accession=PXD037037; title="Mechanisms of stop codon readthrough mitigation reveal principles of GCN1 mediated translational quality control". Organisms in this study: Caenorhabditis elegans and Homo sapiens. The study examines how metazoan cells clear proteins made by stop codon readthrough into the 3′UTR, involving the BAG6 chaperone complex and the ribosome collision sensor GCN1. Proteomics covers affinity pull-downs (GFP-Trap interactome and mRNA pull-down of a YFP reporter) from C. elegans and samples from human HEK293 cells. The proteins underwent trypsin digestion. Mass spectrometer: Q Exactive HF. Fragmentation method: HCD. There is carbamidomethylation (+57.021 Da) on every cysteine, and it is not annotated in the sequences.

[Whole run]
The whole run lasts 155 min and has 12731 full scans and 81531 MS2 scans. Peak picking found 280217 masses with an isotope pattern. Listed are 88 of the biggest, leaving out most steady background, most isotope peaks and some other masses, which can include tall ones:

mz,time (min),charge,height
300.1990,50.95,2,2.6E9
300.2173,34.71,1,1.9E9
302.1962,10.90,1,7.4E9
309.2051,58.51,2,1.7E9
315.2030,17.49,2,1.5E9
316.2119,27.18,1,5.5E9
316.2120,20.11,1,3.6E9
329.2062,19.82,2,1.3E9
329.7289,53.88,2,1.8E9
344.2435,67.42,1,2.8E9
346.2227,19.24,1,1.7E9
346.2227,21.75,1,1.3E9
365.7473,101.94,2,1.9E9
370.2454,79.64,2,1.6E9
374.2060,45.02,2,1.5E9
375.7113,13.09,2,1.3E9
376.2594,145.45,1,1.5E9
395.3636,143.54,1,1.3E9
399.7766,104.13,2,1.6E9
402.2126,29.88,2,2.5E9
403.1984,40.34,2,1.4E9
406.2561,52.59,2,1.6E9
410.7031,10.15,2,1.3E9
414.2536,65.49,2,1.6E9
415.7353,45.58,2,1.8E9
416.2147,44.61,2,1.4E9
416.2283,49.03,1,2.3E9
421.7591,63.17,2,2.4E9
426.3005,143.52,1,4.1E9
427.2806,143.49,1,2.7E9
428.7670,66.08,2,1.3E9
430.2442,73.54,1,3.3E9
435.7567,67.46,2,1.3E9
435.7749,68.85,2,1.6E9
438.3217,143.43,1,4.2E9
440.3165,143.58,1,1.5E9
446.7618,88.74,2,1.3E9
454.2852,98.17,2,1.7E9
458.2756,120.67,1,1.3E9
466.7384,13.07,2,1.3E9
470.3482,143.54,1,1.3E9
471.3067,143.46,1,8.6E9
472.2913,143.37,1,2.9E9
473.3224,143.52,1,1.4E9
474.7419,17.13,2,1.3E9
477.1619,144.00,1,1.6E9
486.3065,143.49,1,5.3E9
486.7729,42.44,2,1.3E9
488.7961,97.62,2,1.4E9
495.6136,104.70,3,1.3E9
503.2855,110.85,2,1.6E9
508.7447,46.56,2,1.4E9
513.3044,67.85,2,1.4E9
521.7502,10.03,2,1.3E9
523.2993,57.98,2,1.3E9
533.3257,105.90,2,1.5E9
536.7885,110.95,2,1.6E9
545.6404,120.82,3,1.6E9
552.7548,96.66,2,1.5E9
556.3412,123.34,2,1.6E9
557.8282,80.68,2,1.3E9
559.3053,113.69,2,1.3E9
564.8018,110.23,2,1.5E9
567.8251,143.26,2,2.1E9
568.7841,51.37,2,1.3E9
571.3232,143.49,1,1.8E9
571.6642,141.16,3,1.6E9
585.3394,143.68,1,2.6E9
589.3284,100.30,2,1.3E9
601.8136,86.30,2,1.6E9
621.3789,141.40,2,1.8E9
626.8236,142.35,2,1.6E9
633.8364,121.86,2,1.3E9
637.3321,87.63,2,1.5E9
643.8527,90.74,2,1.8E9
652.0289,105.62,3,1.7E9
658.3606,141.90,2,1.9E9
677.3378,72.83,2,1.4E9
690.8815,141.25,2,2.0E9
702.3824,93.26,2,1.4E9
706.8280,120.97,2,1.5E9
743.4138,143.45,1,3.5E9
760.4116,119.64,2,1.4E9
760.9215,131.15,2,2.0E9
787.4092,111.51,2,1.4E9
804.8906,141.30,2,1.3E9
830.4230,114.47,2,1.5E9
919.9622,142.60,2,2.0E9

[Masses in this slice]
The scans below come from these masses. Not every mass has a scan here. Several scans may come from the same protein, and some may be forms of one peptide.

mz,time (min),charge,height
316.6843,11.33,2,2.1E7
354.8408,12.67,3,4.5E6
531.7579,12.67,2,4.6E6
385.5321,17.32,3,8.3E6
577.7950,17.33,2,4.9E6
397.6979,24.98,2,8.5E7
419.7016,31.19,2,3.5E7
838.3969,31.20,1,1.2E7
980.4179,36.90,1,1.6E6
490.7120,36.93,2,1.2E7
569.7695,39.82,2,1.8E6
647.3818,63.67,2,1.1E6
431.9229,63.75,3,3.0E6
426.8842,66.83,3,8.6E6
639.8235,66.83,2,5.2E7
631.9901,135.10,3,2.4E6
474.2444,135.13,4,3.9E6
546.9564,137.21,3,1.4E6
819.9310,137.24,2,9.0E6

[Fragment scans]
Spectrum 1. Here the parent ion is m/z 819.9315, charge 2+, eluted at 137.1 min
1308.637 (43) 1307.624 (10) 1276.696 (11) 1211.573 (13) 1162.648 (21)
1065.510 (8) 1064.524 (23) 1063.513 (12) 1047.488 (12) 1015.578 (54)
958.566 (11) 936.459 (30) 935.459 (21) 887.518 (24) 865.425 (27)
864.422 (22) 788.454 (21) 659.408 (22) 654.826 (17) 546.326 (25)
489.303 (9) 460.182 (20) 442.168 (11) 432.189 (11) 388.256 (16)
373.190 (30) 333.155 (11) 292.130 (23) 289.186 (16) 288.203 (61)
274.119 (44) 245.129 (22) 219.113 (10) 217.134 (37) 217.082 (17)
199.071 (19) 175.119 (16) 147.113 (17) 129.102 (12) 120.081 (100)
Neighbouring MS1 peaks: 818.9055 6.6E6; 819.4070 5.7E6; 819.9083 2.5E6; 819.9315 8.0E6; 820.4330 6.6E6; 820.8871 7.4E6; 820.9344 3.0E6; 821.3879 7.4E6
Rank 1: GSFANFGAVELGTVAAK (0.99)
Protein: Acetyl-CoA C-acetyltransferase (CELE_T02G5.7, Q22101)
Fragment assignments:
1308.637 (43)[?] 1307.624 (10)[?] 1276.696 (11)[y13] 1211.573 (13)[?] 1162.648 (21)[y12]
1065.510 (8)[?] 1064.524 (23)[?] 1063.513 (12)[?] 1047.488 (12)[?] 1015.578 (54)[y11]
958.566 (11)[y10] 936.459 (30)[?] 935.459 (21)[?] 887.518 (24)[y9] 865.425 (27)[?]
864.422 (22)[?] 788.454 (21)[y8] 659.408 (22)[y7] 654.826 (17)[?] 546.326 (25)[y6]
489.303 (9)[y5] 460.182 (20)[b5-NH3] 442.168 (11)[?] 432.189 (11)[?] 388.256 (16)[y4]
373.190 (30)[?] 333.155 (11)[internal-FAN] 292.130 (23)[b3] 289.186 (16)[y3] 288.203 (61)[?]
274.119 (44)[b3-H2O] 245.129 (22)[?] 219.113 (10)[internal-FA] 217.134 (37)[?] 217.082 (17)[?]
199.071 (19)[?] 175.119 (16)[?] 147.113 (17)[y1] 129.102 (12)[y1-H2O] 120.081 (100)[F immonium]

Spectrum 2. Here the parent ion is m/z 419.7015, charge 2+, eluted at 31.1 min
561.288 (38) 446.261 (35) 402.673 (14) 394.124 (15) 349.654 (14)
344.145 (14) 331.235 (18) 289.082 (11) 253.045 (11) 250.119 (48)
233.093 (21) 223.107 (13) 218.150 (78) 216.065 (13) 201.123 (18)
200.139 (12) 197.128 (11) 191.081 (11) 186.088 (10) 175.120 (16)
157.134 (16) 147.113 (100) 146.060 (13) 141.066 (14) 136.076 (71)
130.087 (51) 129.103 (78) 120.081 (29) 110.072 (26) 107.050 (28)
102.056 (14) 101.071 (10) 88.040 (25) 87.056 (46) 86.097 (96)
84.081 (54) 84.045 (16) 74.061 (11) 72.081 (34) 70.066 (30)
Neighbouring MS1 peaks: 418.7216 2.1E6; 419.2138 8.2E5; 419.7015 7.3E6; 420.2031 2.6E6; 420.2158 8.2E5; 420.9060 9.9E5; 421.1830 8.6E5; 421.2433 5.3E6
Rank 1: NYDDIAK (0.99)
Protein: GOLD domain-containing protein (tmed-10, Q20546)
Fragment assignments:
561.288 (38)[y5] 446.261 (35)[y4] 402.673 (14)[?] 394.124 (15)[internal-YDD] 349.654 (14)[?]
344.145 (14)[internal-DDI] 331.235 (18)[y3] 289.082 (11)[?] 253.045 (11)[?] 250.119 (48)[a2]
233.093 (21)[?] 223.107 (13)[?] 218.150 (78)[y2] 216.065 (13)[?] 201.123 (18)[y2-NH3]
200.139 (12)[y2-H2O] 197.128 (11)[?] 191.081 (11)[?] 186.088 (10)[?] 175.120 (16)[?]
157.134 (16)[?] 147.113 (100)[y1] 146.060 (13)[?] 141.066 (14)[?] 136.076 (71)[Y immonium]
130.087 (51)[y1-NH3] 129.103 (78)[y1-H2O] 120.081 (29)[?] 110.072 (26)[?] 107.050 (28)[?]
102.056 (14)[?] 101.071 (10)[?] 88.040 (25)[D immonium] 87.056 (46)[a1] 86.097 (96)[L/I immonium]
84.081 (54)[K-NH3 immonium] 84.045 (16)[?] 74.061 (11)[?] 72.081 (34)[?] 70.066 (30)[?]

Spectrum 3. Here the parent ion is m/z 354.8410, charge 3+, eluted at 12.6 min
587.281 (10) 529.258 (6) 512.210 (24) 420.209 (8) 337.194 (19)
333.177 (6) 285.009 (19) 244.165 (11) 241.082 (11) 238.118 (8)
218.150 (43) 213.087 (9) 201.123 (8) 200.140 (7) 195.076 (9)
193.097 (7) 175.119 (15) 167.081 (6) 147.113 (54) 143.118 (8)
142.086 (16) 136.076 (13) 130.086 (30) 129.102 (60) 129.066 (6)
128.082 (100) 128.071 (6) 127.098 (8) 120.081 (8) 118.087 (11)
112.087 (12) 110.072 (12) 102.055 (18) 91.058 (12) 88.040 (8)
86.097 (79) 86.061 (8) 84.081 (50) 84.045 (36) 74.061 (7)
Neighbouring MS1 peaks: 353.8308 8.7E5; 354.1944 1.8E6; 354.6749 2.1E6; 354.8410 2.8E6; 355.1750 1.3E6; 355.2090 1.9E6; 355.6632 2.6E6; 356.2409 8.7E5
Rank 1: EEDRISDAK (0.99)
Protein: Eukaryotic translation initiation factor 5 (C37C3.2, Q22918)
Fragment assignments:
587.281 (10)[?] 529.258 (6)[?] 512.210 (24)[b4-H2O] 420.209 (8)[y4] 337.194 (19)[?]
333.177 (6)[y3] 285.009 (19)[?] 244.165 (11)[?] 241.082 (11)[b2-H2O] 238.118 (8)[?]
218.150 (43)[y2] 213.087 (9)[?] 201.123 (8)[y2-NH3] 200.140 (7)[y2-H2O] 195.076 (9)[?]
193.097 (7)[?] 175.119 (15)[?] 167.081 (6)[?] 147.113 (54)[y1] 143.118 (8)[?]
142.086 (16)[?] 136.076 (13)[?] 130.086 (30)[y1-NH3] 129.102 (60)[y1-H2O] 129.066 (6)[?]
128.082 (100)[?] 128.071 (6)[?] 127.098 (8)[?] 120.081 (8)[?] 118.087 (11)[?]
112.087 (12)[R-NH3 immonium] 110.072 (12)[?] 102.055 (18)[a1] 91.058 (12)[?] 88.040 (8)[D immonium]
86.097 (79)[L/I immonium] 86.061 (8)[?] 84.081 (50)[K-NH3 immonium] 84.045 (36)[E-H2O immonium] 74.061 (7)[y1++]

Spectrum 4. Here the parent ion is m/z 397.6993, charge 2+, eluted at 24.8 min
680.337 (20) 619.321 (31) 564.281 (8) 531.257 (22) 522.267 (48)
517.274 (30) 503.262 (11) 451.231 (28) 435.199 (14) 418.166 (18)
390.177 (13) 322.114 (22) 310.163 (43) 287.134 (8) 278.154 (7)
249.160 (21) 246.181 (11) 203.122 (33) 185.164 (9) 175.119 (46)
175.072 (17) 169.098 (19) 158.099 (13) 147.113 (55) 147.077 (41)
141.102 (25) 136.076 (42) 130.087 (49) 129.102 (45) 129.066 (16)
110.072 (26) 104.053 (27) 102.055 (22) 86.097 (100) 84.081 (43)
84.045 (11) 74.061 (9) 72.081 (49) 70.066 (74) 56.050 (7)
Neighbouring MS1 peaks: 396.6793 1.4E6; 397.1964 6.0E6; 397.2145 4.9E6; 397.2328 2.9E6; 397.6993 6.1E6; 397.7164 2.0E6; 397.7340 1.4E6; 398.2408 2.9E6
Rank 1: MVNATMK (0.75)
Protein: Mitochondrial import inner membrane translocase subunit TIM23 (timm-23, Q9XVQ2), if the peptide is right
Fragment assignments:
680.337 (20)[?] 619.321 (31)[?] 564.281 (8)[y5] 531.257 (22)[?] 522.267 (48)[?]
517.274 (30)[?] 503.262 (11)[?] 451.231 (28)[?] 435.199 (14)[?] 418.166 (18)[?]
390.177 (13)[?] 322.114 (22)[?] 310.163 (43)[?] 287.134 (8)[internal-NAT] 278.154 (7)[y2]
249.160 (21)[?] 246.181 (11)[?] 203.122 (33)[a2] 185.164 (9)[?] 175.119 (46)[?]
175.072 (17)[?] 169.098 (19)[?] 158.099 (13)[?] 147.113 (55)[y1] 147.077 (41)[?]
141.102 (25)[?] 136.076 (42)[?] 130.087 (49)[y1-NH3] 129.102 (45)[y1-H2O] 129.066 (16)[?]
110.072 (26)[?] 104.053 (27)[M immonium] 102.055 (22)[?] 86.097 (100)[?] 84.081 (43)[K-NH3 immonium]
84.045 (11)[?] 74.061 (9)[T immonium] 72.081 (49)[V immonium] 70.066 (74)[?] 56.050 (7)[?]

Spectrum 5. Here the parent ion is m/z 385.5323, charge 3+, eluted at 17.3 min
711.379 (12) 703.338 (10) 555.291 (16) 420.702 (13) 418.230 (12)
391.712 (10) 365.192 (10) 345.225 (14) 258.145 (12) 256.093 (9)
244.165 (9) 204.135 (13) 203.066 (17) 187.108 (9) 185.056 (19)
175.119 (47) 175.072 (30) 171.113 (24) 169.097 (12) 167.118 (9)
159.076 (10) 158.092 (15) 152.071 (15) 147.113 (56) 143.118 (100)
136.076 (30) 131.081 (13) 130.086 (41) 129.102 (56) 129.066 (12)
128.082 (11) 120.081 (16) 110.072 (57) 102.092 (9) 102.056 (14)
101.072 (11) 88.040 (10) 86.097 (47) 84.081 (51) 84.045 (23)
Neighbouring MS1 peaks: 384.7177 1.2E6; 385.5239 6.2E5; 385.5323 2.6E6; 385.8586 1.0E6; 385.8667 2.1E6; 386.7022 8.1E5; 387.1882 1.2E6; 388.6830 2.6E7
Rank 1: AVDSAGVHAAEK (0.99)
Protein: Small-subunit processome (CELE_F27C1.6, P91280)
Fragment assignments:
711.379 (12)[y7] 703.338 (10)[?] 555.291 (16)[y5] 420.702 (13)[?] 418.230 (12)[y4]
391.712 (10)[y8++] 365.192 (10)[internal-AGVH] 345.225 (14)[?] 258.145 (12)[a3] 256.093 (9)[?]
244.165 (9)[?] 204.135 (13)[?] 203.066 (17)[?] 187.108 (9)[?] 185.056 (19)[?]
175.119 (47)[?] 175.072 (30)[?] 171.113 (24)[b2] 169.097 (12)[?] 167.118 (9)[?]
159.076 (10)[?] 158.092 (15)[?] 152.071 (15)[?] 147.113 (56)[y1] 143.118 (100)[a2]
136.076 (30)[?] 131.081 (13)[?] 130.086 (41)[y1-NH3] 129.102 (56)[y1-H2O] 129.066 (12)[?]
128.082 (11)[?] 120.081 (16)[?] 110.072 (57)[H immonium] 102.092 (9)[?] 102.056 (14)[E immonium]
101.072 (11)[?] 88.040 (10)[D immonium] 86.097 (47)[?] 84.081 (51)[K-NH3 immonium] 84.045 (23)[E-H2O immonium]

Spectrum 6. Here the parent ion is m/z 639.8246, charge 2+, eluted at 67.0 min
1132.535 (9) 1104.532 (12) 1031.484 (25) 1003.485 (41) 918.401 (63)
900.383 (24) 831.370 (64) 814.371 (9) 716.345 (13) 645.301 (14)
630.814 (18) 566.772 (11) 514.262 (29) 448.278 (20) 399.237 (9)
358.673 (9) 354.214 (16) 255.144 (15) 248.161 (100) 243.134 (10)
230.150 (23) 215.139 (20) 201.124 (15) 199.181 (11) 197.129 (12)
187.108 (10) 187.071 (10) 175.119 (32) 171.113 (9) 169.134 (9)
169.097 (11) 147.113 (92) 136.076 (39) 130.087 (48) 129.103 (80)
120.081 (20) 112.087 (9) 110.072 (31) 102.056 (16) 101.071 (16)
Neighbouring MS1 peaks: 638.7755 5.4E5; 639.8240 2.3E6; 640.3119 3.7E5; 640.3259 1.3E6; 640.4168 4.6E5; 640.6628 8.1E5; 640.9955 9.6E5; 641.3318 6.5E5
Rank 1: RLEDMADSITK (0.99)
Protein: GOLD domain-containing protein (tmed-10, Q20546)
Fragment assignments:
1132.535 (9)[b10] 1104.532 (12)[y10-H2O] 1031.484 (25)[b9] 1003.485 (41)[a9] 918.401 (63)[b8]
900.383 (24)[b8-H2O] 831.370 (64)[b7] 814.371 (9)[?] 716.345 (13)[b6] 645.301 (14)[b5]
630.814 (18)[prec-H2O++] 566.772 (11)[b10++] 514.262 (29)[b4] 448.278 (20)[y4] 399.237 (9)[b3]
358.673 (9)[b6++] 354.214 (16)[?] 255.144 (15)[?] 248.161 (100)[y2] 243.134 (10)[internal-LE]
230.150 (23)[y2-H2O] 215.139 (20)[internal-IT] 201.124 (15)[internal-SI] 199.181 (11)[?] 197.129 (12)[internal-IT-H2O]
187.108 (10)[?] 187.071 (10)[internal-AD] 175.119 (32)[?] 171.113 (9)[?] 169.134 (9)[?]
169.097 (11)[?] 147.113 (92)[y1] 136.076 (39)[?] 130.087 (48)[y1-NH3] 129.103 (80)[y1-H2O]
120.081 (20)[?] 112.087 (9)[R-NH3 immonium] 110.072 (31)[?] 102.056 (16)[E immonium] 101.071 (16)[?]

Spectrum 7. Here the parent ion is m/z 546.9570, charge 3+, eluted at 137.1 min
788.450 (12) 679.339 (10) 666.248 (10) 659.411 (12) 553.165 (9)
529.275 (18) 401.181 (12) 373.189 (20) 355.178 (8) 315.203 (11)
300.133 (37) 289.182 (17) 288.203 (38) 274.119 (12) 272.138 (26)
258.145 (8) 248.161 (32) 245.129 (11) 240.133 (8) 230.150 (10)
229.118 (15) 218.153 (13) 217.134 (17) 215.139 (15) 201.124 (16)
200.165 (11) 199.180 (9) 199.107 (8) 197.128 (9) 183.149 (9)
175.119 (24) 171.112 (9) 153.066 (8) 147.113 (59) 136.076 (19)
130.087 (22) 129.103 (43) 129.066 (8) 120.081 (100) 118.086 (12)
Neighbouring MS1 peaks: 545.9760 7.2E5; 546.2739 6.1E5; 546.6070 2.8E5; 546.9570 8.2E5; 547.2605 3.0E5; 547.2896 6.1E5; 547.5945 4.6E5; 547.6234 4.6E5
The same neutral mass as scan 1, in a different charge state and at about the same time. Shared peaks include that scan's y1, y3, y7 and y8.
Rank 1: GSFANFGAVELGTVAAK (0.90)
Protein: Acetyl-CoA C-acetyltransferase (CELE_T02G5.7, Q22101)
Fragment assignments:
788.450 (12)[y8] 679.339 (10)[?] 666.248 (10)[?] 659.411 (12)[y7] 553.165 (9)[?]
529.275 (18)[?] 401.181 (12)[?] 373.189 (20)[?] 355.178 (8)[?] 315.203 (11)[?]
300.133 (37)[?] 289.182 (17)[y3] 288.203 (38)[?] 274.119 (12)[b3-H2O] 272.138 (26)[?]
258.145 (8)[internal-GTV] 248.161 (32)[?] 245.129 (11)[?] 240.133 (8)[internal-GTV-H2O] 230.150 (10)[?]
229.118 (15)[?] 218.153 (13)[y2] 217.134 (17)[?] 215.139 (15)[?] 201.124 (16)[y2-NH3]
200.165 (11)[?] 199.180 (9)[?] 199.107 (8)[?] 197.128 (9)[?] 183.149 (9)[?]
175.119 (24)[?] 171.112 (9)[?] 153.066 (8)[?] 147.113 (59)[y1] 136.076 (19)[?]
130.087 (22)[y1-NH3] 129.103 (43)[y1-H2O] 129.066 (8)[?] 120.081 (100)[F immonium] 118.086 (12)[?]

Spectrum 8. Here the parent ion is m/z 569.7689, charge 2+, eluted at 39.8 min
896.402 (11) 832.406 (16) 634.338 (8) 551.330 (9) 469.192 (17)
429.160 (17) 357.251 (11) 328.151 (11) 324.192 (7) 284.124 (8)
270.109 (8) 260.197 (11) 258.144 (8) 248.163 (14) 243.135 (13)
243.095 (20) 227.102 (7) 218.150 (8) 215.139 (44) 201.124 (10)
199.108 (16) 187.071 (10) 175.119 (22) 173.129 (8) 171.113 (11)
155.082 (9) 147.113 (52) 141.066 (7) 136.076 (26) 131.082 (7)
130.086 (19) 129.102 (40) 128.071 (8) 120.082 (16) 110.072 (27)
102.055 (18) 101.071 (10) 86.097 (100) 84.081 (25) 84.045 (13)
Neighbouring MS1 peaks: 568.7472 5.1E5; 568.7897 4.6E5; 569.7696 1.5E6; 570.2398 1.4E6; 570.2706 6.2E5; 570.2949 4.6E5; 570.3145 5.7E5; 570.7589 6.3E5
Rank 1: LEDM[Oxidation]ADSITK (0.90)
Protein: GOLD domain-containing protein (tmed-10, Q20546)
Fragment assignments:
896.402 (11)[y8] 832.406 (16)[y8-CH4SO] 634.338 (8)[y6] 551.330 (9)[?] 469.192 (17)[?]
429.160 (17)[?] 357.251 (11)[?] 328.151 (11)[?] 324.192 (7)[?] 284.124 (8)[?]
270.109 (8)[?] 260.197 (11)[?] 258.144 (8)[?] 248.163 (14)[y2] 243.135 (13)[b2]
243.095 (20)[?] 227.102 (7)[?] 218.150 (8)[?] 215.139 (44)[a2] 201.124 (10)[?]
199.108 (16)[?] 187.071 (10)[?] 175.119 (22)[?] 173.129 (8)[?] 171.113 (11)[?]
155.082 (9)[?] 147.113 (52)[y1] 141.066 (7)[?] 136.076 (26)[?] 131.082 (7)[?]
130.086 (19)[y1-NH3] 129.102 (40)[y1-H2O] 128.071 (8)[?] 120.082 (16)[?] 110.072 (27)[?]
102.055 (18)[E immonium] 101.071 (10)[?] 86.097 (100)[L/I immonium] 84.081 (25)[K-NH3 immonium] 84.045 (13)[E-H2O immonium]

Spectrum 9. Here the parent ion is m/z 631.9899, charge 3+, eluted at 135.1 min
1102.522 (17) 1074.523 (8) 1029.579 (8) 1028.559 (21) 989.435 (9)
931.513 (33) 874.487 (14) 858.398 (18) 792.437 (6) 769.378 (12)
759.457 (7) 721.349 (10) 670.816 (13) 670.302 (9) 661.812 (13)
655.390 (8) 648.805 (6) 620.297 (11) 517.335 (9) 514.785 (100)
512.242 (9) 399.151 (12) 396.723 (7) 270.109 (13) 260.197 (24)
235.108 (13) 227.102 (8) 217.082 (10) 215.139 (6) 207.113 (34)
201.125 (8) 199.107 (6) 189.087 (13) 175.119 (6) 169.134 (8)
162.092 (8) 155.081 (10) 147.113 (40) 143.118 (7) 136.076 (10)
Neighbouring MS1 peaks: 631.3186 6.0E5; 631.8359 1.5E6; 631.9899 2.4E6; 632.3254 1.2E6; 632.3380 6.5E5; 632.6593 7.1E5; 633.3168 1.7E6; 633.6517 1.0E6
Rank 1: SEEQRLDMLHTFFLK (0.99)
Protein: Eukaryotic translation initiation factor 5 (C37C3.2, Q22918)
Fragment assignments:
1102.522 (17)[b9] 1074.523 (8)[a9] 1029.579 (8)[?] 1028.559 (21)[?] 989.435 (9)[b8]
931.513 (33)[?] 874.487 (14)[?] 858.398 (18)[b7] 792.437 (6)[y6] 769.378 (12)[?]
759.457 (7)[?] 721.349 (10)[?] 670.816 (13)[b11++] 670.302 (9)[?] 661.812 (13)[b11-H2O++]
655.390 (8)[y5] 648.805 (6)[?] 620.297 (11)[b10++] 517.335 (9)[?] 514.785 (100)[?]
512.242 (9)[?] 399.151 (12)[?] 396.723 (7)[y6++] 270.109 (13)[?] 260.197 (24)[y2]
235.108 (13)[?] 227.102 (8)[?] 217.082 (10)[b2] 215.139 (6)[?] 207.113 (34)[?]
201.125 (8)[?] 199.107 (6)[?] 189.087 (13)[a2] 175.119 (6)[?] 169.134 (8)[?]
162.092 (8)[?] 155.081 (10)[?] 147.113 (40)[y1] 143.118 (7)[?] 136.076 (10)[?]

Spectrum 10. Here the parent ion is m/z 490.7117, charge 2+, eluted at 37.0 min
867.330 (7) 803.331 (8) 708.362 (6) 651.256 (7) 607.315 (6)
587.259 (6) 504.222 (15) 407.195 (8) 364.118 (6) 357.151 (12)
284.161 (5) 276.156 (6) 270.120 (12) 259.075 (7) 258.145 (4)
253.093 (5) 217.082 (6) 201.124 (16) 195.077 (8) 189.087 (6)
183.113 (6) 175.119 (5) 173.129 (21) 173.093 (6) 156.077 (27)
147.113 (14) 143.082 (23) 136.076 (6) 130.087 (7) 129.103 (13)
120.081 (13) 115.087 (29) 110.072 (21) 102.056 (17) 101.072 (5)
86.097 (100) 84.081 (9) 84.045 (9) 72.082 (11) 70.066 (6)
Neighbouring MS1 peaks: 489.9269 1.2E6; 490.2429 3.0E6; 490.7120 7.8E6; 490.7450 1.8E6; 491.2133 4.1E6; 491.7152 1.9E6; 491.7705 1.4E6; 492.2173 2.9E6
Rank 1: LSEM[Oxidation]FSNH (0.99)
Protein: Mitochondrial import inner membrane translocase subunit TIM23 (timm-23, Q9XVQ2)
Fragment assignments:
867.330 (7)[y7] 803.331 (8)[y7-CH4SO] 708.362 (6)[?] 651.256 (7)[y5] 607.315 (6)[?]
587.259 (6)[y5-CH4SO] 504.222 (15)[y4] 407.195 (8)[?] 364.118 (6)[internal-SEM[Oxidation]] 357.151 (12)[y3]
284.161 (5)[?] 276.156 (6)[?] 270.120 (12)[y2] 259.075 (7)[?] 258.145 (4)[?]
253.093 (5)[y2-NH3] 217.082 (6)[internal-SE] 201.124 (16)[b2] 195.077 (8)[?] 189.087 (6)[internal-SE-CO]
183.113 (6)[b2-H2O] 175.119 (5)[?] 173.129 (21)[a2] 173.093 (6)[?] 156.077 (27)[y1]
147.113 (14)[?] 143.082 (23)[?] 136.076 (6)[?] 130.087 (7)[?] 129.103 (13)[?]
120.081 (13)[F immonium] 115.087 (29)[?] 110.072 (21)[H immonium] 102.056 (17)[E immonium] 101.072 (5)[?]
86.097 (100)[L/I immonium] 84.081 (9)[?] 84.045 (9)[E-H2O immonium] 72.082 (11)[?] 70.066 (6)[?]

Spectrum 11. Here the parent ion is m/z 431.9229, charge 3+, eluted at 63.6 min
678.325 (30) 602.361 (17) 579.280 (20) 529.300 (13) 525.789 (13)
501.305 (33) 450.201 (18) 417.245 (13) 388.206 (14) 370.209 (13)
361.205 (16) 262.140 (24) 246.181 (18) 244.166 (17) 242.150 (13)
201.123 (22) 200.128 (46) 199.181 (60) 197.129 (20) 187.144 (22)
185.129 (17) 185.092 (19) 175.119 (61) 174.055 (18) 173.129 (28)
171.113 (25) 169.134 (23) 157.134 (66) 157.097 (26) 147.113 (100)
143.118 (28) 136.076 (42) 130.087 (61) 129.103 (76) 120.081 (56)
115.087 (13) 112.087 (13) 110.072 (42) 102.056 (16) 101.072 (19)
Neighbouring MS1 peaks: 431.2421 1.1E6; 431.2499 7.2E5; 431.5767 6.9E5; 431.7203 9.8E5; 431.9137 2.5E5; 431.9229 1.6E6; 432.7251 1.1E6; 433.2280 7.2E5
Rank 1: LLQSIHTPGTVK (0.90)
Protein: Small-subunit processome (CELE_F27C1.6, P91280)
Fragment assignments:
678.325 (30)[?] 602.361 (17)[?] 579.280 (20)[?] 529.300 (13)[?] 525.789 (13)[y10-NH3++]
501.305 (33)[y5] 450.201 (18)[?] 417.245 (13)[?] 388.206 (14)[?] 370.209 (13)[y7++]
361.205 (16)[y7-H2O++] 262.140 (24)[?] 246.181 (18)[y2] 244.166 (17)[?] 242.150 (13)[y5-H2O++]
201.123 (22)[?] 200.128 (46)[?] 199.181 (60)[a2] 197.129 (20)[?] 187.144 (22)[?]
185.129 (17)[?] 185.092 (19)[?] 175.119 (61)[?] 174.055 (18)[?] 173.129 (28)[?]
171.113 (25)[?] 169.134 (23)[?] 157.134 (66)[?] 157.097 (26)[?] 147.113 (100)[y1]
143.118 (28)[?] 136.076 (42)[?] 130.087 (61)[y1-NH3] 129.103 (76)[y1-H2O] 120.081 (56)[?]
115.087 (13)[?] 112.087 (13)[?] 110.072 (42)[H immonium] 102.056 (16)[?] 101.072 (19)[Q immonium]

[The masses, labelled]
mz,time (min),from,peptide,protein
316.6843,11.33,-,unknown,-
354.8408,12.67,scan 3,EEDRISDAK,C37C3.2
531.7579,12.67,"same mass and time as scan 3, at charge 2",EEDRISDAK,C37C3.2
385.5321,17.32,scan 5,AVDSAGVHAAEK,Small-subunit processome (P91280)
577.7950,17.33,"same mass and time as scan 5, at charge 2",AVDSAGVHAAEK,Small-subunit processome (P91280)
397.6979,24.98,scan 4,MVNATMK (uncertain),"timm-23, if the peptide is right"
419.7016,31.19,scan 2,NYDDIAK,tmed-10
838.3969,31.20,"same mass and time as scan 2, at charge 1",NYDDIAK,tmed-10
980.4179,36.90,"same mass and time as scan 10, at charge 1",LSEM[Oxidation]FSNH,timm-23
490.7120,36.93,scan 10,LSEM[Oxidation]FSNH,timm-23
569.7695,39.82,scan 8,LEDM[Oxidation]ADSITK,tmed-10
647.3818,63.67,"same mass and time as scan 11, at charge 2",LLQSIHTPGTVK,Small-subunit processome (P91280)
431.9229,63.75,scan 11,LLQSIHTPGTVK,Small-subunit processome (P91280)
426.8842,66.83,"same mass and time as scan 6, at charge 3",RLEDMADSITK,tmed-10
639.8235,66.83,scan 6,RLEDMADSITK,tmed-10
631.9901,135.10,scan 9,SEEQRLDMLHTFFLK,C37C3.2
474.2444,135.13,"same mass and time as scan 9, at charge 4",SEEQRLDMLHTFFLK,C37C3.2
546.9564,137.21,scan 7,GSFANFGAVELGTVAAK,Acetyl-CoA C-acetyltransferase (Q22101)
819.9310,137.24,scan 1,GSFANFGAVELGTVAAK,Acetyl-CoA C-acetyltransferase (Q22101)

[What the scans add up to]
- Scans 2, 6 and 8: 3 peptides of GOLD domain-containing protein (tmed-10, Q20546). These scans cover residues 119-125 and 138-148 of its 204 residues.
- Scans 3 and 9: 2 peptides of Eukaryotic translation initiation factor 5 (C37C3.2, Q22918). These scans cover residues 218-232 and 235-243 of its 436 residues.
- Scans 5 and 11: 2 peptides of Small-subunit processome (CELE_F27C1.6, P91280). These scans cover residues 15-26 and 449-460 of its 647 residues.